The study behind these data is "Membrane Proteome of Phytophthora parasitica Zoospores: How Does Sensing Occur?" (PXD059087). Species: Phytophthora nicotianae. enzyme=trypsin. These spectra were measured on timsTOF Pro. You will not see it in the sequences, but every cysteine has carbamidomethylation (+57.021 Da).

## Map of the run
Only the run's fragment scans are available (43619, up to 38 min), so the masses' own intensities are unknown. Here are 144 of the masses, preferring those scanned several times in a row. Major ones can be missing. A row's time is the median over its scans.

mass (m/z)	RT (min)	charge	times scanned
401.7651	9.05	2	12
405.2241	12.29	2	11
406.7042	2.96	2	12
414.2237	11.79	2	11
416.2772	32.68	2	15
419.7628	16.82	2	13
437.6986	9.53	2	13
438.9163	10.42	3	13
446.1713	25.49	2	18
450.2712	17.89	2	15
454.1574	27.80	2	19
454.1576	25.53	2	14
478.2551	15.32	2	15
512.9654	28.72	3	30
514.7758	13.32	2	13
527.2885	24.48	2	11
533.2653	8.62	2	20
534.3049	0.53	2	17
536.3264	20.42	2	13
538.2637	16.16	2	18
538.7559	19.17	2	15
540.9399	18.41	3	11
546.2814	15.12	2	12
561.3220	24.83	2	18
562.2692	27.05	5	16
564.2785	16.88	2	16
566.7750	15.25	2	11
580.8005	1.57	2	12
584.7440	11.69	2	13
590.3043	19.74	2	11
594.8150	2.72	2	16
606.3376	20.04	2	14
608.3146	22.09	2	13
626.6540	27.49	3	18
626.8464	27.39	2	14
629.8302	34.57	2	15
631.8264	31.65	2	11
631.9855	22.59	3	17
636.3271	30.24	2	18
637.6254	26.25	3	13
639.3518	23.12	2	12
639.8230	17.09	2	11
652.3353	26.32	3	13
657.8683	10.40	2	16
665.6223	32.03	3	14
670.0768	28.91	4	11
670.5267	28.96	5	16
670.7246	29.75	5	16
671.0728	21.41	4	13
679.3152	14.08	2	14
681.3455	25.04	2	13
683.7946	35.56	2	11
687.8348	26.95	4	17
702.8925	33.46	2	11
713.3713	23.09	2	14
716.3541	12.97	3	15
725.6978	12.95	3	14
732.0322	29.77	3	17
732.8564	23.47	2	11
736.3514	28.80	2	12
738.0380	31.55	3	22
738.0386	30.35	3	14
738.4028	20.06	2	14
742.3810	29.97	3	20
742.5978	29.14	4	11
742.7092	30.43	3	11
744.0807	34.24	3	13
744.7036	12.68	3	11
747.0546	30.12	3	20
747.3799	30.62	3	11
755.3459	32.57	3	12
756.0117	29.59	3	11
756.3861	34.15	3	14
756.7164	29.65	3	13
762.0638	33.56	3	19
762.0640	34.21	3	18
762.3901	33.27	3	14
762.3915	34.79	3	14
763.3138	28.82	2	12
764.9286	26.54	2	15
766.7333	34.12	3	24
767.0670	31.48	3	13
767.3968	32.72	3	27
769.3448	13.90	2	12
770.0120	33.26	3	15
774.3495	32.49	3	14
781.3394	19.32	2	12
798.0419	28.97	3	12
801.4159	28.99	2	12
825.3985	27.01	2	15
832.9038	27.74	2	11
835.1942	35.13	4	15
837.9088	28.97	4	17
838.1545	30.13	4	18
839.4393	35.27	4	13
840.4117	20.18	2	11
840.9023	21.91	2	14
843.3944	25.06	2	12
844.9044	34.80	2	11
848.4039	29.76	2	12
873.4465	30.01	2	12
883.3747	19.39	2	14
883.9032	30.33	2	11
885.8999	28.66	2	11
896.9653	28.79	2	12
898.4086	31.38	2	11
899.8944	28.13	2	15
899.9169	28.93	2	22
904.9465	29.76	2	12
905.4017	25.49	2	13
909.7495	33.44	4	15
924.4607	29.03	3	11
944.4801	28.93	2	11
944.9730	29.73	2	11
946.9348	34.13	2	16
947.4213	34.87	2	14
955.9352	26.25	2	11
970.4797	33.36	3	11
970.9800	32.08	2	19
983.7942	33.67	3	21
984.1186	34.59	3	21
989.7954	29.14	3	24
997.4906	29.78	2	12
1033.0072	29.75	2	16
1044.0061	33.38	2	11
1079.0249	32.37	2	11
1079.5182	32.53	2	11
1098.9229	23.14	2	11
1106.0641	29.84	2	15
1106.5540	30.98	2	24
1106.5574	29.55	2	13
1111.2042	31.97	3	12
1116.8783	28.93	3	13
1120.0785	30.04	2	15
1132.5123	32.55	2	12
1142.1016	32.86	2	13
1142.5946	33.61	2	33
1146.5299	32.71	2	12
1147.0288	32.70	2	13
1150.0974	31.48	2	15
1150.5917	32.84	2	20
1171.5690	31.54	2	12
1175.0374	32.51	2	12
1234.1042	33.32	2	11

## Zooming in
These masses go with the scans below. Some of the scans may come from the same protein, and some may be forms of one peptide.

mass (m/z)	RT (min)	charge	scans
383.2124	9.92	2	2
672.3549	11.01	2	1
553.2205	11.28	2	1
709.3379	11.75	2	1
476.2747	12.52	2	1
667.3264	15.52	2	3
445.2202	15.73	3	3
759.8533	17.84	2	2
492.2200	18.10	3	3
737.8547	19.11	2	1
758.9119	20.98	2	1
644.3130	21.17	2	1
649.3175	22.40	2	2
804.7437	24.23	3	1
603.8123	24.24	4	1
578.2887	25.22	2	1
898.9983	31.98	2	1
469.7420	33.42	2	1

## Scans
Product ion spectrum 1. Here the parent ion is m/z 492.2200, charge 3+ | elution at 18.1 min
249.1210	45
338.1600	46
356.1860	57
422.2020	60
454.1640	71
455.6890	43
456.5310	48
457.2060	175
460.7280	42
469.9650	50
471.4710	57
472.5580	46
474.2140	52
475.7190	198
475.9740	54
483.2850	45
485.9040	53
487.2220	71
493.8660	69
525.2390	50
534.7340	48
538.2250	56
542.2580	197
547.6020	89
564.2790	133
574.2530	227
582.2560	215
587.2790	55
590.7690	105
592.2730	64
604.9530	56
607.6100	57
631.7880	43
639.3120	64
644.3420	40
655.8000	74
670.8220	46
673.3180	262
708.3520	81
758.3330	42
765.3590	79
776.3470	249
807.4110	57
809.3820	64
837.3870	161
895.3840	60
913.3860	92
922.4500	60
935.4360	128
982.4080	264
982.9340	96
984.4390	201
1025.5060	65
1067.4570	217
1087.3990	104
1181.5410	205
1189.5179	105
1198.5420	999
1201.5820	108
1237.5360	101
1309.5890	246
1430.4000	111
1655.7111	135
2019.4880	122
Interpretation: EFDVAHDRDLEE, almost certain, 99%
Protein: Major facilitator superfamily (MFS) profile domain-containing protein (L917_04682, W2LNL3)
Ions assigned:
249.1210	45	a2
338.1600	46	unassigned
356.1860	57	unassigned
422.2020	60	unassigned
454.1640	71	unassigned
455.6890	43	unassigned
456.5310	48	unassigned
457.2060	175	y7++
460.7280	42	unassigned
469.9650	50	unassigned
471.4710	57	unassigned
472.5580	46	unassigned
474.2140	52	unassigned
475.7190	198	unassigned
475.9740	54	unassigned
483.2850	45	unassigned
485.9040	53	unassigned
487.2220	71	unassigned
493.8660	69	unassigned
525.2390	50	unassigned
534.7340	48	unassigned
538.2250	56	unassigned
542.2580	197	y9++
547.6020	89	unassigned
564.2790	133	unassigned
574.2530	227	unassigned
582.2560	215	unassigned
587.2790	55	unassigned
590.7690	105	b10-H2O++
592.2730	64	unassigned
604.9530	56	unassigned
607.6100	57	unassigned
631.7880	43	unassigned
639.3120	64	unassigned
644.3420	40	unassigned
655.8000	74	unassigned
670.8220	46	unassigned
673.3180	262	y11++
708.3520	81	unassigned
758.3330	42	y6-H2O
765.3590	79	unassigned
776.3470	249	y6
807.4110	57	unassigned
809.3820	64	unassigned
837.3870	161	unassigned
895.3840	60	y7-H2O
913.3860	92	y7
922.4500	60	unassigned
935.4360	128	unassigned
982.4080	264	unassigned
982.9340	96	unassigned
984.4390	201	y8
1025.5060	65	unassigned
1067.4570	217	b9-H2O
1087.3990	104	unassigned
1181.5410	205	b10-NH3
1189.5179	105	unassigned
1198.5420	999	b10
1201.5820	108	unassigned
1237.5360	101	unassigned
1309.5890	246	b11-H2O
1430.4000	111	unassigned
1655.7111	135	unassigned
2019.4880	122	unassigned

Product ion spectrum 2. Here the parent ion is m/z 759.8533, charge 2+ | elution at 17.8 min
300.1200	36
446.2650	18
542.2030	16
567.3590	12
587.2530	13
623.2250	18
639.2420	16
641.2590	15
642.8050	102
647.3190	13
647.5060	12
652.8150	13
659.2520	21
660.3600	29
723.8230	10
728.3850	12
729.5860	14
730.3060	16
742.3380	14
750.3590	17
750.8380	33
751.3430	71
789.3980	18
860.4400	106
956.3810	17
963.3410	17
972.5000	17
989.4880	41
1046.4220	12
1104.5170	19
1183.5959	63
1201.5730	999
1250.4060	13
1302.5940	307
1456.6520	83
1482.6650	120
Interpretation: DTTPDEAEDVEAVK, highly likely, 90%
Protein: P-type ATPase (P-ATPase) Superfamily (AM588_10007592, A0A0W8DDB6)
Ions assigned:
300.1200	36	b3-H2O
446.2650	18	y4
542.2030	16	unassigned
567.3590	12	unassigned
587.2530	13	unassigned
623.2250	18	unassigned
639.2420	16	unassigned
641.2590	15	unassigned
642.8050	102	y12-H2O++
647.3190	13	unassigned
647.5060	12	unassigned
652.8150	13	unassigned
659.2520	21	b6
660.3600	29	y6
723.8230	10	unassigned
728.3850	12	unassigned
729.5860	14	unassigned
730.3060	16	b7
742.3380	14	unassigned
750.3590	17	unassigned
750.8380	33	prec-H2O++
751.3430	71	prec-NH3++
789.3980	18	y7
860.4400	106	y8
956.3810	17	unassigned
963.3410	17	unassigned
972.5000	17	unassigned
989.4880	41	y9
1046.4220	12	unassigned
1104.5170	19	y10
1183.5959	63	unassigned
1201.5730	999	y11
1250.4060	13	unassigned
1302.5940	307	y12
1456.6520	83	unassigned
1482.6650	120	unassigned

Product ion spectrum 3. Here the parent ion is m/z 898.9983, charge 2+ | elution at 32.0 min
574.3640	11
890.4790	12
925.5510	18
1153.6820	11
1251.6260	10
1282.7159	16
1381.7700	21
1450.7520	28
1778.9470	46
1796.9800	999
Interpretation: TSNIVEDLHTIQVLSK, highly likely, 90%
Protein: Coatomer subunit delta (AM587_10004029, A0A0W8BXH1)
Ions assigned:
574.3640	11	y5
890.4790	12	prec-NH3++
925.5510	18	y8
1153.6820	11	unassigned
1251.6260	10	unassigned
1282.7159	16	y11
1381.7700	21	y12
1450.7520	28	b13
1778.9470	46	unassigned
1796.9800	999	prec

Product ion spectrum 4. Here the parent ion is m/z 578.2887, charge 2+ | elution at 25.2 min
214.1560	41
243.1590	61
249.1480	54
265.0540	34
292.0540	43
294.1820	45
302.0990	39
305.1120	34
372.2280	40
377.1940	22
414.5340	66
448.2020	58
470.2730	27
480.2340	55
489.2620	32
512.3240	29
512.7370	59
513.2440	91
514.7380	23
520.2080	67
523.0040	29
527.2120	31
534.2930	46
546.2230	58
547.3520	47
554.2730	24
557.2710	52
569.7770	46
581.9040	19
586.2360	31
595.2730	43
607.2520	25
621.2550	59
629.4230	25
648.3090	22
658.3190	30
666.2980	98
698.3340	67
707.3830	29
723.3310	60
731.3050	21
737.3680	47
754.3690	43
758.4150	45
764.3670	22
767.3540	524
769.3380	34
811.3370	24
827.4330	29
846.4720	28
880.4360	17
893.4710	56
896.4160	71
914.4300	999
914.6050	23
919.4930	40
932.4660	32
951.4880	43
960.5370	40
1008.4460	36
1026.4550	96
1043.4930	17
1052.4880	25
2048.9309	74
Interpretation: LQFTADGEFK, almost certain, 99%
Protein: Myosin motor domain-containing protein (L916_09331, W2J0K3)
Ions assigned:
214.1560	41	a2
243.1590	61	unassigned
249.1480	54	unassigned
265.0540	34	unassigned
292.0540	43	unassigned
294.1820	45	y2
302.0990	39	DGE internal
305.1120	34	unassigned
372.2280	40	unassigned
377.1940	22	unassigned
414.5340	66	unassigned
448.2020	58	unassigned
470.2730	27	unassigned
480.2340	55	unassigned
489.2620	32	unassigned
512.3240	29	unassigned
512.7370	59	y9-H2O++
513.2440	91	unassigned
514.7380	23	unassigned
520.2080	67	unassigned
523.0040	29	unassigned
527.2120	31	unassigned
534.2930	46	unassigned
546.2230	58	unassigned
547.3520	47	unassigned
554.2730	24	unassigned
557.2710	52	unassigned
569.7770	46	prec-NH3++
581.9040	19	unassigned
586.2360	31	unassigned
595.2730	43	y5
607.2520	25	unassigned
621.2550	59	unassigned
629.4230	25	unassigned
648.3090	22	y6-H2O
658.3190	30	b6-H2O
666.2980	98	y6
698.3340	67	unassigned
707.3830	29	unassigned
723.3310	60	unassigned
731.3050	21	unassigned
737.3680	47	unassigned
754.3690	43	unassigned
758.4150	45	unassigned
764.3670	22	unassigned
767.3540	524	y7
769.3380	34	unassigned
811.3370	24	unassigned
827.4330	29	unassigned
846.4720	28	unassigned
880.4360	17	unassigned
893.4710	56	unassigned
896.4160	71	y8-H2O
914.4300	999	y8
914.6050	23	unassigned
919.4930	40	unassigned
932.4660	32	unassigned
951.4880	43	unassigned
960.5370	40	unassigned
1008.4460	36	unassigned
1026.4550	96	unassigned
1043.4930	17	unassigned
1052.4880	25	unassigned
2048.9309	74	unassigned

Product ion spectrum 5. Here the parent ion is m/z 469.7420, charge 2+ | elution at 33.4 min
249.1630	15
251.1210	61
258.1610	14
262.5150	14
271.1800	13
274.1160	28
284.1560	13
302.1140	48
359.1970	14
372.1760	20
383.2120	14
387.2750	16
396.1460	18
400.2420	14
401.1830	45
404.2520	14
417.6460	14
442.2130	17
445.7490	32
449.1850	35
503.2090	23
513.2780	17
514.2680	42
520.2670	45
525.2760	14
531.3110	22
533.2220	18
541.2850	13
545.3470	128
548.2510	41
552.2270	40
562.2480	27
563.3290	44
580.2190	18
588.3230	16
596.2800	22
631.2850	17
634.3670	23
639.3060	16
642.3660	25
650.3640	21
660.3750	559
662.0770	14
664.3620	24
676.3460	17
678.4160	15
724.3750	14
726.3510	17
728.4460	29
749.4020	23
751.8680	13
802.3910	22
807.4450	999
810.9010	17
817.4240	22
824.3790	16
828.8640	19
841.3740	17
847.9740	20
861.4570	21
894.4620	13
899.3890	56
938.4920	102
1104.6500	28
Interpretation: MFDWVIK, highly likely, 90%
Protein: Myosin motor domain-containing protein (L916_09331, W2J0K3)
Ions assigned:
249.1630	15	unassigned
251.1210	61	a2
258.1610	14	unassigned
262.5150	14	unassigned
271.1800	13	unassigned
274.1160	28	DW-CO internal
284.1560	13	unassigned
302.1140	48	DW internal
359.1970	14	unassigned
372.1760	20	unassigned
383.2120	14	unassigned
387.2750	16	unassigned
396.1460	18	unassigned
400.2420	14	unassigned
401.1830	45	DWV internal
404.2520	14	unassigned
417.6460	14	unassigned
442.2130	17	unassigned
445.7490	32	unassigned
449.1850	35	FDW internal
503.2090	23	unassigned
513.2780	17	unassigned
514.2680	42	DWVI internal
520.2670	45	unassigned
525.2760	14	unassigned
531.3110	22	unassigned
533.2220	18	unassigned
541.2850	13	unassigned
545.3470	128	y4
548.2510	41	FDWV internal
552.2270	40	a4
562.2480	27	unassigned
563.3290	44	unassigned
580.2190	18	b4
588.3230	16	unassigned
596.2800	22	unassigned
631.2850	17	unassigned
634.3670	23	unassigned
639.3060	16	unassigned
642.3660	25	y5-H2O
650.3640	21	unassigned
660.3750	559	y5
662.0770	14	unassigned
664.3620	24	unassigned
676.3460	17	unassigned
678.4160	15	unassigned
724.3750	14	unassigned
726.3510	17	unassigned
728.4460	29	unassigned
749.4020	23	unassigned
751.8680	13	unassigned
802.3910	22	unassigned
807.4450	999	y6
810.9010	17	unassigned
817.4240	22	unassigned
824.3790	16	unassigned
828.8640	19	unassigned
841.3740	17	unassigned
847.9740	20	unassigned
861.4570	21	unassigned
894.4620	13	unassigned
899.3890	56	unassigned
938.4920	102	unassigned
1104.6500	28	unassigned

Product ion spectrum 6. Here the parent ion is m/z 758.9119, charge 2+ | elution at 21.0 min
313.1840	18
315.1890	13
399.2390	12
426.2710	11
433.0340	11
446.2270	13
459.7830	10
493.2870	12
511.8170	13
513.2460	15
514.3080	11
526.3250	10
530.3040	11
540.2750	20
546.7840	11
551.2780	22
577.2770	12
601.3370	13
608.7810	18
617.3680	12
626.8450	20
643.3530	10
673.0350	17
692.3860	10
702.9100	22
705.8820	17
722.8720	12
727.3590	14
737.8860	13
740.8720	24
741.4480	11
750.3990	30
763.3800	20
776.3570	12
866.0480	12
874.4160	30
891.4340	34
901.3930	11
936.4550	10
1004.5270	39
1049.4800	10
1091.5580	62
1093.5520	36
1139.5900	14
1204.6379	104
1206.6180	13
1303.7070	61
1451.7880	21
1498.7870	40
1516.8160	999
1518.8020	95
Interpretation: NVVISLQSHSGFTK, highly likely, 90%
Protein: P-type ATPase (P-ATPase) Superfamily (AM588_10007592, A0A0W8DDB6)
Ions assigned:
313.1840	18	b3
315.1890	13	unassigned
399.2390	12	unassigned
426.2710	11	b4
433.0340	11	unassigned
446.2270	13	y8++
459.7830	10	unassigned
493.2870	12	unassigned
511.8170	13	unassigned
513.2460	15	unassigned
514.3080	11	unassigned
526.3250	10	unassigned
530.3040	11	unassigned
540.2750	20	unassigned
546.7840	11	unassigned
551.2780	22	unassigned
577.2770	12	unassigned
601.3370	13	unassigned
608.7810	18	unassigned
617.3680	12	unassigned
626.8450	20	unassigned
643.3530	10	y12-H2O++
673.0350	17	unassigned
692.3860	10	unassigned
702.9100	22	unassigned
705.8820	17	unassigned
722.8720	12	unassigned
727.3590	14	unassigned
737.8860	13	unassigned
740.8720	24	unassigned
741.4480	11	unassigned
750.3990	30	prec-NH3++
763.3800	20	y7
776.3570	12	unassigned
866.0480	12	unassigned
874.4160	30	y8-NH3
891.4340	34	y8
901.3930	11	unassigned
936.4550	10	unassigned
1004.5270	39	y9
1049.4800	10	unassigned
1091.5580	62	y10
1093.5520	36	unassigned
1139.5900	14	unassigned
1204.6379	104	y11
1206.6180	13	unassigned
1303.7070	61	y12
1451.7880	21	unassigned
1498.7870	40	unassigned
1516.8160	999	prec
1518.8020	95	unassigned

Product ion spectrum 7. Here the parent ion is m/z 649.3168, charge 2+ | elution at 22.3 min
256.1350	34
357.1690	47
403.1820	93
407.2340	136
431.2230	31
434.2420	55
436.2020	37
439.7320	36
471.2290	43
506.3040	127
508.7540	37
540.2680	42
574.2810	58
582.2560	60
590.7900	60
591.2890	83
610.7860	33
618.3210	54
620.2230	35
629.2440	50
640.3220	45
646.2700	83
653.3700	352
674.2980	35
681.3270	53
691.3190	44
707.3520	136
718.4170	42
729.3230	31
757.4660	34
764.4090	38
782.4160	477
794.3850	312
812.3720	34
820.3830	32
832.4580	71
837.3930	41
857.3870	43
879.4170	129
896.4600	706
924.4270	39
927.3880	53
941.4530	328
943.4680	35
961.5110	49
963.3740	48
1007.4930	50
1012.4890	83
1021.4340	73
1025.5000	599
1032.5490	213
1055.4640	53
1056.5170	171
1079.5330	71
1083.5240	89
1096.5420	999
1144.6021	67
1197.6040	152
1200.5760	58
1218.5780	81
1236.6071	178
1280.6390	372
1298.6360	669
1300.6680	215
Interpretation: VDAAFSCLGTTR, highly likely, 90%
Protein: Oxidoreductase HTATIP2 (AM587_10003083, W2GII6)
Ions assigned:
256.1350	34	unassigned
357.1690	47	unassigned
403.1820	93	unassigned
407.2340	136	unassigned
431.2230	31	unassigned
434.2420	55	y4
436.2020	37	unassigned
439.7320	36	unassigned
471.2290	43	y8++
506.3040	127	unassigned
508.7540	37	unassigned
540.2680	42	unassigned
574.2810	58	unassigned
582.2560	60	unassigned
590.7900	60	unassigned
591.2890	83	unassigned
610.7860	33	unassigned
618.3210	54	unassigned
620.2230	35	unassigned
629.2440	50	unassigned
640.3220	45	unassigned
646.2700	83	unassigned
653.3700	352	unassigned
674.2980	35	unassigned
681.3270	53	unassigned
691.3190	44	unassigned
707.3520	136	y6
718.4170	42	unassigned
729.3230	31	unassigned
757.4660	34	unassigned
764.4090	38	unassigned
782.4160	477	unassigned
794.3850	312	y7
812.3720	34	unassigned
820.3830	32	unassigned
832.4580	71	unassigned
837.3930	41	unassigned
857.3870	43	unassigned
879.4170	129	unassigned
896.4600	706	unassigned
924.4270	39	y8-NH3
927.3880	53	unassigned
941.4530	328	y8
943.4680	35	unassigned
961.5110	49	unassigned
963.3740	48	unassigned
1007.4930	50	unassigned
1012.4890	83	y9
1021.4340	73	unassigned
1025.5000	599	unassigned
1032.5490	213	unassigned
1055.4640	53	unassigned
1056.5170	171	unassigned
1079.5330	71	unassigned
1083.5240	89	y10
1096.5420	999	unassigned
1144.6021	67	unassigned
1197.6040	152	unassigned
1200.5760	58	unassigned
1218.5780	81	unassigned
1236.6071	178	unassigned
1280.6390	372	unassigned
1298.6360	669	unassigned
1300.6680	215	unassigned
Likely interfering peptide: TTAENEFVM[+15.9949]LK (2+), giving 403.1820 is b4 | 407.2340 is y3 | 506.3040 is y4 | 646.2700 is b6 | 653.3700 is y5 | 782.4160 is y6 | 896.4600 is y7 | 1025.5000 is y8 | 1096.5420 is y9

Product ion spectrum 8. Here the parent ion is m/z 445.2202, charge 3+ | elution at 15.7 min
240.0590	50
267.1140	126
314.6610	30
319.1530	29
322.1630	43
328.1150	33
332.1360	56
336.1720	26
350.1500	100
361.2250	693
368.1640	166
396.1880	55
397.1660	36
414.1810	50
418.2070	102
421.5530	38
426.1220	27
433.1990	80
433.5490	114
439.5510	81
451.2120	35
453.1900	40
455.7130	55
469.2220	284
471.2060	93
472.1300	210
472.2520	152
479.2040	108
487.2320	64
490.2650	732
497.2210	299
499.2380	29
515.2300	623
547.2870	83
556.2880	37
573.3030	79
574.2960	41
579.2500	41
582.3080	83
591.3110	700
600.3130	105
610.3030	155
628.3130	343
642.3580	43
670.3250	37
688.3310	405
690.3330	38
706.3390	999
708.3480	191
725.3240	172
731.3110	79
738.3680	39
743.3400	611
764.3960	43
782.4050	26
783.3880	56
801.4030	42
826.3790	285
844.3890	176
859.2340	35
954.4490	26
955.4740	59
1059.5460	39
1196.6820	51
Interpretation: EHTFIDTESVR, almost certain, 99%
Protein: Coatomer subunit delta (AM587_10004029, A0A0W8BXH1)
Ions assigned:
240.0590	50	unassigned
267.1140	126	b2
314.6610	30	b5++
319.1530	29	unassigned
322.1630	43	unassigned
328.1150	33	unassigned
332.1360	56	unassigned
336.1720	26	unassigned
350.1500	100	b3-H2O
361.2250	693	y3
368.1640	166	b3
396.1880	55	unassigned
397.1660	36	unassigned
414.1810	50	unassigned
418.2070	102	unassigned
421.5530	38	unassigned
426.1220	27	unassigned
433.1990	80	unassigned
433.5490	114	unassigned
439.5510	81	prec-NH3+++
451.2120	35	unassigned
453.1900	40	unassigned
455.7130	55	unassigned
469.2220	284	unassigned
471.2060	93	unassigned
472.1300	210	unassigned
472.2520	152	y4-H2O
479.2040	108	unassigned
487.2320	64	a4
490.2650	732	y4
497.2210	299	b4-H2O
499.2380	29	unassigned
515.2300	623	b4
547.2870	83	unassigned
556.2880	37	unassigned
573.3030	79	y5-H2O
574.2960	41	y5-NH3
579.2500	41	unassigned
582.3080	83	unassigned
591.3110	700	y5
600.3130	105	unassigned
610.3030	155	b5-H2O
628.3130	343	b5
642.3580	43	unassigned
670.3250	37	unassigned
688.3310	405	y6-H2O
690.3330	38	unassigned
706.3390	999	y6
708.3480	191	unassigned
725.3240	172	b6-H2O
731.3110	79	unassigned
738.3680	39	unassigned
743.3400	611	b6
764.3960	43	unassigned
782.4050	26	unassigned
783.3880	56	unassigned
801.4030	42	y7-H2O
826.3790	285	b7-H2O
844.3890	176	b7
859.2340	35	unassigned
954.4490	26	unassigned
955.4740	59	unassigned
1059.5460	39	unassigned
1196.6820	51	unassigned

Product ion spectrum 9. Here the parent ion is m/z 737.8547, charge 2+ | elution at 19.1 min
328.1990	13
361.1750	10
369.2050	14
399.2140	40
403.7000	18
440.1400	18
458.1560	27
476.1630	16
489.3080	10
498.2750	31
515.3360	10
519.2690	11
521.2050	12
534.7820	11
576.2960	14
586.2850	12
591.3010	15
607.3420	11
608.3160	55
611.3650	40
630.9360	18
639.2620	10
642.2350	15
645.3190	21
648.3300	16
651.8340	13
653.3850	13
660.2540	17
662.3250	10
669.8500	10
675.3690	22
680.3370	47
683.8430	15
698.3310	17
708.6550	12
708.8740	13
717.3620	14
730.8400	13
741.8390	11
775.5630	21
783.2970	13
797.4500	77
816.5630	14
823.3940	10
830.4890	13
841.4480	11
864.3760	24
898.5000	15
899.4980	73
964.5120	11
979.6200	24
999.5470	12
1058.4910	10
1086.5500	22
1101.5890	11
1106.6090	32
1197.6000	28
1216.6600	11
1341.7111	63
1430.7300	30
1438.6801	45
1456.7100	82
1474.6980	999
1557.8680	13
Interpretation: DGSESTTWLVSHR, almost certain, 99%
Protein: Myosin motor domain-containing protein (L916_09331, W2J0K3)
Ions assigned:
328.1990	13	unassigned
361.1750	10	unassigned
369.2050	14	unassigned
399.2140	40	y3
403.7000	18	unassigned
440.1400	18	unassigned
458.1560	27	b5-H2O
476.1630	16	b5
489.3080	10	unassigned
498.2750	31	y4
515.3360	10	unassigned
519.2690	11	unassigned
521.2050	12	unassigned
534.7820	11	y9-H2O++
576.2960	14	unassigned
586.2850	12	unassigned
591.3010	15	unassigned
607.3420	11	unassigned
608.3160	55	y10++
611.3650	40	y5
630.9360	18	unassigned
639.2620	10	unassigned
642.2350	15	unassigned
645.3190	21	unassigned
648.3300	16	unassigned
651.8340	13	y11++
653.3850	13	unassigned
660.2540	17	b7-H2O
662.3250	10	unassigned
669.8500	10	unassigned
675.3690	22	unassigned
680.3370	47	y12++
683.8430	15	unassigned
698.3310	17	unassigned
708.6550	12	unassigned
708.8740	13	unassigned
717.3620	14	unassigned
730.8400	13	unassigned
741.8390	11	unassigned
775.5630	21	unassigned
783.2970	13	unassigned
797.4500	77	y6
816.5630	14	unassigned
823.3940	10	unassigned
830.4890	13	unassigned
841.4480	11	unassigned
864.3760	24	unassigned
898.5000	15	y7
899.4980	73	unassigned
964.5120	11	unassigned
979.6200	24	unassigned
999.5470	12	y8
1058.4910	10	b10-H2O
1086.5500	22	unassigned
1101.5890	11	unassigned
1106.6090	32	unassigned
1197.6000	28	y10-H2O
1216.6600	11	unassigned
1341.7111	63	unassigned
1430.7300	30	unassigned
1438.6801	45	unassigned
1456.7100	82	unassigned
1474.6980	999	prec
1557.8680	13	unassigned

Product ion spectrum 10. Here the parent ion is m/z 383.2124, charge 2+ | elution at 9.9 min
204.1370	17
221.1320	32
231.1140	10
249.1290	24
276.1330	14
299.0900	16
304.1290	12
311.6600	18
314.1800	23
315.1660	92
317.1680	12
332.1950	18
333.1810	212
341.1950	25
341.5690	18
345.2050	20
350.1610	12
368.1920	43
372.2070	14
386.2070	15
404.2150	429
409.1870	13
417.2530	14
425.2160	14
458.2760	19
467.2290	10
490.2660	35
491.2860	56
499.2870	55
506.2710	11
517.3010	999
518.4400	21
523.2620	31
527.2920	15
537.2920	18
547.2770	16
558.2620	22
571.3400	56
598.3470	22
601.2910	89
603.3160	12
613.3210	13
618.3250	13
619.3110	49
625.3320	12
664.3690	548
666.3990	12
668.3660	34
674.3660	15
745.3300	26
Interpretation: TFIAEGK, almost certain, 98%
Protein: Major facilitator superfamily (MFS) profile domain-containing protein (L917_04682, W2LNL3)
Ions assigned:
204.1370	17	y2
221.1320	32	a2
231.1140	10	b2-H2O
249.1290	24	unassigned
276.1330	14	unassigned
299.0900	16	unassigned
304.1290	12	unassigned
311.6600	18	unassigned
314.1800	23	unassigned
315.1660	92	y3-H2O
317.1680	12	unassigned
332.1950	18	unassigned
333.1810	212	y3
341.1950	25	unassigned
341.5690	18	unassigned
345.2050	20	unassigned
350.1610	12	unassigned
368.1920	43	unassigned
372.2070	14	unassigned
386.2070	15	y4-H2O
404.2150	429	y4
409.1870	13	unassigned
417.2530	14	unassigned
425.2160	14	unassigned
458.2760	19	unassigned
467.2290	10	unassigned
490.2660	35	unassigned
491.2860	56	unassigned
499.2870	55	y5-H2O
506.2710	11	unassigned
517.3010	999	y5
518.4400	21	unassigned
523.2620	31	unassigned
527.2920	15	unassigned
537.2920	18	unassigned
547.2770	16	unassigned
558.2620	22	unassigned
571.3400	56	unassigned
598.3470	22	unassigned
601.2910	89	unassigned
603.3160	12	unassigned
613.3210	13	unassigned
618.3250	13	unassigned
619.3110	49	b6
625.3320	12	unassigned
664.3690	548	y6
666.3990	12	unassigned
668.3660	34	unassigned
674.3660	15	unassigned
745.3300	26	unassigned

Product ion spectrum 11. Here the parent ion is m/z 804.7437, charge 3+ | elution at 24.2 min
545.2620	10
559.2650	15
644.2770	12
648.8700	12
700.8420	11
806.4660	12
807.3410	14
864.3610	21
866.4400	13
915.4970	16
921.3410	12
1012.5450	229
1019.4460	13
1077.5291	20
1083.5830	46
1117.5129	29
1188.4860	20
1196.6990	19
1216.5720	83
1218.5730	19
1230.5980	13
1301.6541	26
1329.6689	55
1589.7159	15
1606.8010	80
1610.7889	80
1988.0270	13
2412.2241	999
Interpretation: YVDEHYGGPVVLAPSADRPEIK, highly likely, 90%
Protein: Glutaredoxin-2 (AM587_10005446, A0A0W8CD29)
Ions assigned:
545.2620	10	unassigned
559.2650	15	b10++
644.2770	12	b5
648.8700	12	unassigned
700.8420	11	b13++
806.4660	12	unassigned
807.3410	14	b6
864.3610	21	b7
866.4400	13	unassigned
915.4970	16	y8
921.3410	12	unassigned
1012.5450	229	y9
1019.4460	13	unassigned
1077.5291	20	unassigned
1083.5830	46	y10
1117.5129	29	b10
1188.4860	20	unassigned
1196.6990	19	unassigned
1216.5720	83	b11
1218.5730	19	unassigned
1230.5980	13	unassigned
1301.6541	26	unassigned
1329.6689	55	b12
1589.7159	15	unassigned
1606.8010	80	unassigned
1610.7889	80	unassigned
1988.0270	13	unassigned
2412.2241	999	unassigned

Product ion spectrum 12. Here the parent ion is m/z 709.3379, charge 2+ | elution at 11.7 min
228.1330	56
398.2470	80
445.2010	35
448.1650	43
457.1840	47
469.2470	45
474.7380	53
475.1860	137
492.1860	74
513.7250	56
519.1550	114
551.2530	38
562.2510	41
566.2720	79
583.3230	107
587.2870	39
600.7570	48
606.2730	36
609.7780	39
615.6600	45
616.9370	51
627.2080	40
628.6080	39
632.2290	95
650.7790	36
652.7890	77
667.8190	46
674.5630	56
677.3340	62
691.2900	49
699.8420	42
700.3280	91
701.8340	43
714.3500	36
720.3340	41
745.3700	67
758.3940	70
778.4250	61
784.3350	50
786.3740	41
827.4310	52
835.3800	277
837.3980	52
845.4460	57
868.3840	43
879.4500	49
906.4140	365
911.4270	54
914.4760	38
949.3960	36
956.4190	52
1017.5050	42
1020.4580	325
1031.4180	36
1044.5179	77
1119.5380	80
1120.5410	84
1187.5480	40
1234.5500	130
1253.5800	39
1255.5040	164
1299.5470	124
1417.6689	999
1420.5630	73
Interpretation: ALNVNAGGAEGM[+15.9949]AAR, highly likely, 90%
Protein: Myosin motor domain-containing protein (L916_09331, W2J0K3)
Ions assigned:
228.1330	56	unassigned
398.2470	80	b4
445.2010	35	y10-NH3++
448.1650	43	unassigned
457.1840	47	unassigned
469.2470	45	unassigned
474.7380	53	unassigned
475.1860	137	unassigned
492.1860	74	unassigned
513.7250	56	unassigned
519.1550	114	unassigned
551.2530	38	unassigned
562.2510	41	unassigned
566.2720	79	unassigned
583.3230	107	b6
587.2870	39	unassigned
600.7570	48	unassigned
606.2730	36	unassigned
609.7780	39	unassigned
615.6600	45	unassigned
616.9370	51	unassigned
627.2080	40	unassigned
628.6080	39	unassigned
632.2290	95	unassigned
650.7790	36	unassigned
652.7890	77	unassigned
667.8190	46	unassigned
674.5630	56	unassigned
677.3340	62	unassigned
691.2900	49	unassigned
699.8420	42	unassigned
700.3280	91	unassigned
701.8340	43	unassigned
714.3500	36	unassigned
720.3340	41	unassigned
745.3700	67	unassigned
758.3940	70	unassigned
778.4250	61	unassigned
784.3350	50	unassigned
786.3740	41	unassigned
827.4310	52	unassigned
835.3800	277	y9
837.3980	52	unassigned
845.4460	57	unassigned
868.3840	43	unassigned
879.4500	49	b10-H2O
906.4140	365	y10
911.4270	54	unassigned
914.4760	38	unassigned
949.3960	36	unassigned
956.4190	52	unassigned
1017.5050	42	unassigned
1020.4580	325	y11
1031.4180	36	unassigned
1044.5179	77	unassigned
1119.5380	80	y12
1120.5410	84	y12 iso1
1187.5480	40	unassigned
1234.5500	130	unassigned
1253.5800	39	unassigned
1255.5040	164	unassigned
1299.5470	124	unassigned
1417.6689	999	unassigned
1420.5630	73	unassigned

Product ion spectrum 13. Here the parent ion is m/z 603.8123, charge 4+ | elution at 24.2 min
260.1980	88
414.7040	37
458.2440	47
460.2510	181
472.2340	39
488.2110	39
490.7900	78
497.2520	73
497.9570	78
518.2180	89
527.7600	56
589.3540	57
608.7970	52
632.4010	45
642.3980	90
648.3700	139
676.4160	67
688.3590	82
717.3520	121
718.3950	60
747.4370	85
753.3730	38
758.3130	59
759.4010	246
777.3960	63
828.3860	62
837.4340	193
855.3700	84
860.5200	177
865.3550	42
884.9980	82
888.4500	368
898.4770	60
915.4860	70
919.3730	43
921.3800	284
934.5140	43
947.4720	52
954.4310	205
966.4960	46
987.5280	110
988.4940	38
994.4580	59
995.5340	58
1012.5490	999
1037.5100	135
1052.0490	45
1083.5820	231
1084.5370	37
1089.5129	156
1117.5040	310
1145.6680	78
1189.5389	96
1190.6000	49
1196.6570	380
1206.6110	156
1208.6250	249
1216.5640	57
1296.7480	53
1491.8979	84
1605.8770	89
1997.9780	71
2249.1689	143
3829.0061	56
The same neutral mass as scan 11, in a different charge state and at about the same time. Recurring here: scan 11's b10, b11, y8, y9 and y10.
Interpretation: YVDEHYGGPVVLAPSADRPEIK, almost certain, 99%
Protein: Glutaredoxin-2 (AM587_10005446, A0A0W8CD29)
Ions assigned:
260.1980	88	y2
414.7040	37	unassigned
458.2440	47	y8++
460.2510	181	unassigned
472.2340	39	unassigned
488.2110	39	unassigned
490.7900	78	unassigned
497.2520	73	unassigned
497.9570	78	y14+++
518.2180	89	unassigned
527.7600	56	unassigned
589.3540	57	unassigned
608.7970	52	b11++
632.4010	45	unassigned
642.3980	90	y5
648.3700	139	y12++
676.4160	67	unassigned
688.3590	82	unassigned
717.3520	121	unassigned
718.3950	60	unassigned
747.4370	85	unassigned
753.3730	38	unassigned
758.3130	59	unassigned
759.4010	246	unassigned
777.3960	63	unassigned
828.3860	62	unassigned
837.4340	193	unassigned
855.3700	84	unassigned
860.5200	177	unassigned
865.3550	42	unassigned
884.9980	82	y17++
888.4500	368	unassigned
898.4770	60	y8-NH3
915.4860	70	y8
919.3730	43	unassigned
921.3800	284	b8
934.5140	43	unassigned
947.4720	52	unassigned
954.4310	205	unassigned
966.4960	46	unassigned
987.5280	110	unassigned
988.4940	38	unassigned
994.4580	59	unassigned
995.5340	58	y9-NH3
1012.5490	999	y9
1037.5100	135	unassigned
1052.0490	45	unassigned
1083.5820	231	y10
1084.5370	37	unassigned
1089.5129	156	unassigned
1117.5040	310	b10
1145.6680	78	unassigned
1189.5389	96	unassigned
1190.6000	49	unassigned
1196.6570	380	y11
1206.6110	156	prec++
1208.6250	249	unassigned
1216.5640	57	b11
1296.7480	53	unassigned
1491.8979	84	unassigned
1605.8770	89	y16
1997.9780	71	unassigned
2249.1689	143	y21
3829.0061	56	unassigned

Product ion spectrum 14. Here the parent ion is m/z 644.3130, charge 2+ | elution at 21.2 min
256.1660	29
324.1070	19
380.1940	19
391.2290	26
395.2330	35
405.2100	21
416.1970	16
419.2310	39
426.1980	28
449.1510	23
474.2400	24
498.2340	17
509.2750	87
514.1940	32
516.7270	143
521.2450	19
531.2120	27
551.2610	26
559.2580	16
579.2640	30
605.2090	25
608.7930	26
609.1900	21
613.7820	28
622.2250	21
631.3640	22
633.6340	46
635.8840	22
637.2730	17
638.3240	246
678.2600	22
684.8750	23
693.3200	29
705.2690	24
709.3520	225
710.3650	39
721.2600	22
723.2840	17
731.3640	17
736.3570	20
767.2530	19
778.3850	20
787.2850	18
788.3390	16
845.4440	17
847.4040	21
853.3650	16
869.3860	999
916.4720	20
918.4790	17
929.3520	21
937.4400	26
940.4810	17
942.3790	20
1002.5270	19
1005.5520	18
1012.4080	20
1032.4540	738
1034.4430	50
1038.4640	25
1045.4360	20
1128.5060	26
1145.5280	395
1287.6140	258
Interpretation: AALYCAENFTK, almost certain, 99%
Protein: HotDog ACOT-type domain-containing protein (L917_21367, W2JXQ4)
Ions assigned:
256.1660	29	b3
324.1070	19	unassigned
380.1940	19	unassigned
391.2290	26	unassigned
395.2330	35	y3
405.2100	21	unassigned
416.1970	16	unassigned
419.2310	39	b4
426.1980	28	y7-H2O++
449.1510	23	unassigned
474.2400	24	unassigned
498.2340	17	unassigned
509.2750	87	y4
514.1940	32	unassigned
516.7270	143	y8++
521.2450	19	unassigned
531.2120	27	unassigned
551.2610	26	unassigned
559.2580	16	unassigned
579.2640	30	b5
605.2090	25	unassigned
608.7930	26	y10++
609.1900	21	unassigned
613.7820	28	unassigned
622.2250	21	unassigned
631.3640	22	unassigned
633.6340	46	unassigned
635.8840	22	unassigned
637.2730	17	unassigned
638.3240	246	y5
678.2600	22	unassigned
684.8750	23	unassigned
693.3200	29	unassigned
705.2690	24	unassigned
709.3520	225	y6
710.3650	39	unassigned
721.2600	22	unassigned
723.2840	17	unassigned
731.3640	17	unassigned
736.3570	20	unassigned
767.2530	19	unassigned
778.3850	20	unassigned
787.2850	18	unassigned
788.3390	16	unassigned
845.4440	17	unassigned
847.4040	21	unassigned
853.3650	16	unassigned
869.3860	999	y7
916.4720	20	unassigned
918.4790	17	unassigned
929.3520	21	unassigned
937.4400	26	unassigned
940.4810	17	unassigned
942.3790	20	unassigned
1002.5270	19	unassigned
1005.5520	18	unassigned
1012.4080	20	unassigned
1032.4540	738	y8
1034.4430	50	unassigned
1038.4640	25	unassigned
1045.4360	20	unassigned
1128.5060	26	y9-NH3
1145.5280	395	y9
1287.6140	258	prec

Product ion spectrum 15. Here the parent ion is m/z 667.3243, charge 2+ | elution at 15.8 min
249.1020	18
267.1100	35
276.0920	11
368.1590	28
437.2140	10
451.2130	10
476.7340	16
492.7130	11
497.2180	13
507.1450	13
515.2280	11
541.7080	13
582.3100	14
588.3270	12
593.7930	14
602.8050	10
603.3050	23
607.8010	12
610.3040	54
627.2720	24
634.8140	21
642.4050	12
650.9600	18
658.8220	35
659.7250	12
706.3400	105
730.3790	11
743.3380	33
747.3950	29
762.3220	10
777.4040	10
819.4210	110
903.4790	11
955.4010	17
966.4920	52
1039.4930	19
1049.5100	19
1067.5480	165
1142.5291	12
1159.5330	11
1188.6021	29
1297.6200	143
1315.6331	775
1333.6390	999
The same neutral mass as scan 8, at another charge and at about the same time. Shared peaks include that scan's b2, b3, b4, b6 and y6.
Interpretation: EHTFIDTESVR, almost certain, 99%
Protein: Coatomer subunit delta (AM587_10004029, A0A0W8BXH1)
Ions assigned:
249.1020	18	b2-H2O
267.1100	35	b2
276.0920	11	unassigned
368.1590	28	b3
437.2140	10	unassigned
451.2130	10	unassigned
476.7340	16	unassigned
492.7130	11	unassigned
497.2180	13	b4-H2O
507.1450	13	unassigned
515.2280	11	b4
541.7080	13	unassigned
582.3100	14	unassigned
588.3270	12	unassigned
593.7930	14	y10-H2O++
602.8050	10	y10++
603.3050	23	unassigned
607.8010	12	unassigned
610.3040	54	b5-H2O
627.2720	24	unassigned
634.8140	21	unassigned
642.4050	12	unassigned
650.9600	18	unassigned
658.8220	35	unassigned
659.7250	12	unassigned
706.3400	105	y6
730.3790	11	unassigned
743.3380	33	b6
747.3950	29	unassigned
762.3220	10	unassigned
777.4040	10	unassigned
819.4210	110	y7
903.4790	11	unassigned
955.4010	17	unassigned
966.4920	52	y8
1039.4930	19	unassigned
1049.5100	19	unassigned
1067.5480	165	y9
1142.5291	12	unassigned
1159.5330	11	b10
1188.6021	29	unassigned
1297.6200	143	unassigned
1315.6331	775	unassigned
1333.6390	999	prec

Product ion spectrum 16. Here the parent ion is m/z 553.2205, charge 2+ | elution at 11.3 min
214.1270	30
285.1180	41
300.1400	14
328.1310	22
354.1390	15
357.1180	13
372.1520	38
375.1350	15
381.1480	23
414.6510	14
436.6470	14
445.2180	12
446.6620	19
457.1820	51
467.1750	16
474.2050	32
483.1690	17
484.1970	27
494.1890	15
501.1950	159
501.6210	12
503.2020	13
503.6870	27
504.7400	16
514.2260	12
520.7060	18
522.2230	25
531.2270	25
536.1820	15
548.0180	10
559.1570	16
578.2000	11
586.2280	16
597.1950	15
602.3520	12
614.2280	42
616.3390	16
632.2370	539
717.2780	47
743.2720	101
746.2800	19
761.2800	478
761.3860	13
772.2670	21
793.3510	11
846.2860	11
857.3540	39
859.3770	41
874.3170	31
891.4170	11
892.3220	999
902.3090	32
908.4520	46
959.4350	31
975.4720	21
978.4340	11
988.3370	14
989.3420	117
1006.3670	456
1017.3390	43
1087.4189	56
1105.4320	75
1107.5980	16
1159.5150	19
Interpretation: VNMEMESHE, almost certain, 99%
Protein: Coatomer subunit delta (AM587_10004029, A0A0W8BXH1)
Ions assigned:
214.1270	30	unassigned
285.1180	41	y2
300.1400	14	unassigned
328.1310	22	b3-NH3
354.1390	15	y3-H2O
357.1180	13	unassigned
372.1520	38	y3
375.1350	15	NME internal
381.1480	23	y6++
414.6510	14	unassigned
436.6470	14	unassigned
445.2180	12	unassigned
446.6620	19	y7++
457.1820	51	b4-NH3
467.1750	16	unassigned
474.2050	32	b4
483.1690	17	unassigned
484.1970	27	unassigned
494.1890	15	unassigned
501.1950	159	y4
501.6210	12	unassigned
503.2020	13	unassigned
503.6870	27	y8++
504.7400	16	unassigned
514.2260	12	unassigned
520.7060	18	unassigned
522.2230	25	unassigned
531.2270	25	unassigned
536.1820	15	unassigned
548.0180	10	unassigned
559.1570	16	unassigned
578.2000	11	unassigned
586.2280	16	unassigned
597.1950	15	unassigned
602.3520	12	unassigned
614.2280	42	y5-H2O
616.3390	16	unassigned
632.2370	539	y5
717.2780	47	unassigned
743.2720	101	y6-H2O
746.2800	19	unassigned
761.2800	478	y6
761.3860	13	unassigned
772.2670	21	unassigned
793.3510	11	unassigned
846.2860	11	unassigned
857.3540	39	unassigned
859.3770	41	unassigned
874.3170	31	y7-H2O
891.4170	11	unassigned
892.3220	999	y7
902.3090	32	unassigned
908.4520	46	unassigned
959.4350	31	unassigned
975.4720	21	unassigned
978.4340	11	unassigned
988.3370	14	unassigned
989.3420	117	y8-NH3
1006.3670	456	y8
1017.3390	43	unassigned
1087.4189	56	unassigned
1105.4320	75	prec
1107.5980	16	unassigned
1159.5150	19	unassigned

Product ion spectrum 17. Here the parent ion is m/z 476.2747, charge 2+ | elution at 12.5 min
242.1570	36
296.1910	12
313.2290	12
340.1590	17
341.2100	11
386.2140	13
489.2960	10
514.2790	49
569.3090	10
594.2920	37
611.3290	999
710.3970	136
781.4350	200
Interpretation: GLAVPQNPR, almost certain, 99%
Protein: Myosin motor domain-containing protein (L916_09331, W2J0K3)
Ions assigned:
242.1570	36	unassigned
296.1910	12	unassigned
313.2290	12	unassigned
340.1590	17	unassigned
341.2100	11	unassigned
386.2140	13	y3
489.2960	10	unassigned
514.2790	49	y4
569.3090	10	unassigned
594.2920	37	unassigned
611.3290	999	y5
710.3970	136	y6
781.4350	200	y7

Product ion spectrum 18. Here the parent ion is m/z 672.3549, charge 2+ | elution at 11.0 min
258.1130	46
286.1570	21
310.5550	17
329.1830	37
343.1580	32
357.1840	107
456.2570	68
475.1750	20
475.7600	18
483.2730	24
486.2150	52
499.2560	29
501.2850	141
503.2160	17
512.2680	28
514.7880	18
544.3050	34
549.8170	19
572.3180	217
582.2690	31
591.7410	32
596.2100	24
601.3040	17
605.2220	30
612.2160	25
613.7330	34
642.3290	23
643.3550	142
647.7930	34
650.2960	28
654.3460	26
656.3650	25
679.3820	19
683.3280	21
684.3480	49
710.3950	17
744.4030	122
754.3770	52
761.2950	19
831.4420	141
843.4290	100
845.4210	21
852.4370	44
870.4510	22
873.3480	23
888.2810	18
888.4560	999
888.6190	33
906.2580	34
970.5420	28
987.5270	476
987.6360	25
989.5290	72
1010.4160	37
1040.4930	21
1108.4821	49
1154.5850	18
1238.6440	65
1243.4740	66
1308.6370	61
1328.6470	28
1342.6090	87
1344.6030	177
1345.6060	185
Interpretation: ADAVVGSTAAPTQR, almost certain, 99%
Protein: CAMK/CDPK protein kinase (AM587_10011555, A0A0W8DLE1)
Ions assigned:
258.1130	46	b3
286.1570	21	y2-NH3
310.5550	17	unassigned
329.1830	37	a4
343.1580	32	unassigned
357.1840	107	b4
456.2570	68	b5
475.1750	20	unassigned
475.7600	18	unassigned
483.2730	24	y4-H2O
486.2150	52	unassigned
499.2560	29	unassigned
501.2850	141	y4
503.2160	17	unassigned
512.2680	28	unassigned
514.7880	18	unassigned
544.3050	34	unassigned
549.8170	19	unassigned
572.3180	217	y5
582.2690	31	unassigned
591.7410	32	unassigned
596.2100	24	unassigned
601.3040	17	unassigned
605.2220	30	unassigned
612.2160	25	unassigned
613.7330	34	unassigned
642.3290	23	unassigned
643.3550	142	y6
647.7930	34	unassigned
650.2960	28	unassigned
654.3460	26	unassigned
656.3650	25	unassigned
679.3820	19	unassigned
683.3280	21	b8-H2O
684.3480	49	unassigned
710.3950	17	unassigned
744.4030	122	y7
754.3770	52	b9-H2O
761.2950	19	unassigned
831.4420	141	y8
843.4290	100	b10
845.4210	21	unassigned
852.4370	44	unassigned
870.4510	22	y9-H2O
873.3480	23	unassigned
888.2810	18	unassigned
888.4560	999	y9
888.6190	33	unassigned
906.2580	34	unassigned
970.5420	28	unassigned
987.5270	476	y10
987.6360	25	unassigned
989.5290	72	unassigned
1010.4160	37	unassigned
1040.4930	21	unassigned
1108.4821	49	unassigned
1154.5850	18	unassigned
1238.6440	65	unassigned
1243.4740	66	unassigned
1308.6370	61	unassigned
1328.6470	28	unassigned
1342.6090	87	unassigned
1344.6030	177	unassigned
1345.6060	185	unassigned

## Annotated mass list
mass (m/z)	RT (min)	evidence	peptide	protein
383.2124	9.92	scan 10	TFIAEGK	Major facilitator superfamily (MFS) profile domain-containing protein (W2LNL3)
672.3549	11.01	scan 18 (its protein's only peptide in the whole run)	ADAVVGSTAAPTQR	CAMK/CDPK protein kinase (A0A0W8DLE1) (rests on one peptide)
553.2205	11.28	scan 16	VNMEMESHE	Coatomer subunit delta (A0A0W8BXH1)
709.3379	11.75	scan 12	ALNVNAGGAEGM[+15.9949]AAR	Myosin motor domain-containing protein (W2J0K3)
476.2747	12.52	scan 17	GLAVPQNPR	Myosin motor domain-containing protein (W2J0K3)
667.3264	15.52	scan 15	EHTFIDTESVR	Coatomer subunit delta (A0A0W8BXH1)
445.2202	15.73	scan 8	EHTFIDTESVR	Coatomer subunit delta (A0A0W8BXH1)
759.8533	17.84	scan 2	DTTPDEAEDVEAVK	P-type ATPase (P-ATPase) Superfamily (A0A0W8DDB6)
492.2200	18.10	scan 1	EFDVAHDRDLEE	Major facilitator superfamily (MFS) profile domain-containing protein (W2LNL3)
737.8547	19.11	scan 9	DGSESTTWLVSHR	Myosin motor domain-containing protein (W2J0K3)
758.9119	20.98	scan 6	NVVISLQSHSGFTK	P-type ATPase (P-ATPase) Superfamily (A0A0W8DDB6)
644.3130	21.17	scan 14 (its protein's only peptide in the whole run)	AALYCAENFTK	HotDog ACOT-type domain-containing protein (W2JXQ4) (rests on one peptide)
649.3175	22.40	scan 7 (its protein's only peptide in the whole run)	VDAAFSCLGTTR	Oxidoreductase HTATIP2 (W2GII6) (rests on one peptide)
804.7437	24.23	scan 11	YVDEHYGGPVVLAPSADRPEIK	Glutaredoxin-2 (A0A0W8CD29)
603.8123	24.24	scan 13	YVDEHYGGPVVLAPSADRPEIK	Glutaredoxin-2 (A0A0W8CD29)
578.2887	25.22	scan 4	LQFTADGEFK	Myosin motor domain-containing protein (W2J0K3)
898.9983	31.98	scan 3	TSNIVEDLHTIQVLSK	Coatomer subunit delta (A0A0W8BXH1)
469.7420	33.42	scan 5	MFDWVIK	Myosin motor domain-containing protein (W2J0K3)

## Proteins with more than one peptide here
- Scans 1 and 10: 2 peptides of Major facilitator superfamily (MFS) profile domain-containing protein (L917_04682, W2LNL3). These scans cover residues 265-271 and 473-484 of its 510 residues.
- Scans 2 and 6: 2 peptides of P-type ATPase (P-ATPase) Superfamily (AM588_10007592, A0A0W8DDB6). These scans cover residues 788-801 and 993-1006 of its 1029 residues.
- Scans 3, 8, 15 and 16: 3 peptides of Coatomer subunit delta (AM587_10004029, A0A0W8BXH1). These scans cover residues 46-56, 74-89 and 134-142 of its 536 residues.
- Scans 4, 5, 9, 12 and 17: 5 peptides of Myosin motor domain-containing protein (L916_09331, W2J0K3). These scans cover residues 66-74, 254-263, 446-452, 1205-1217 and 1327-1341 of its 1474 residues.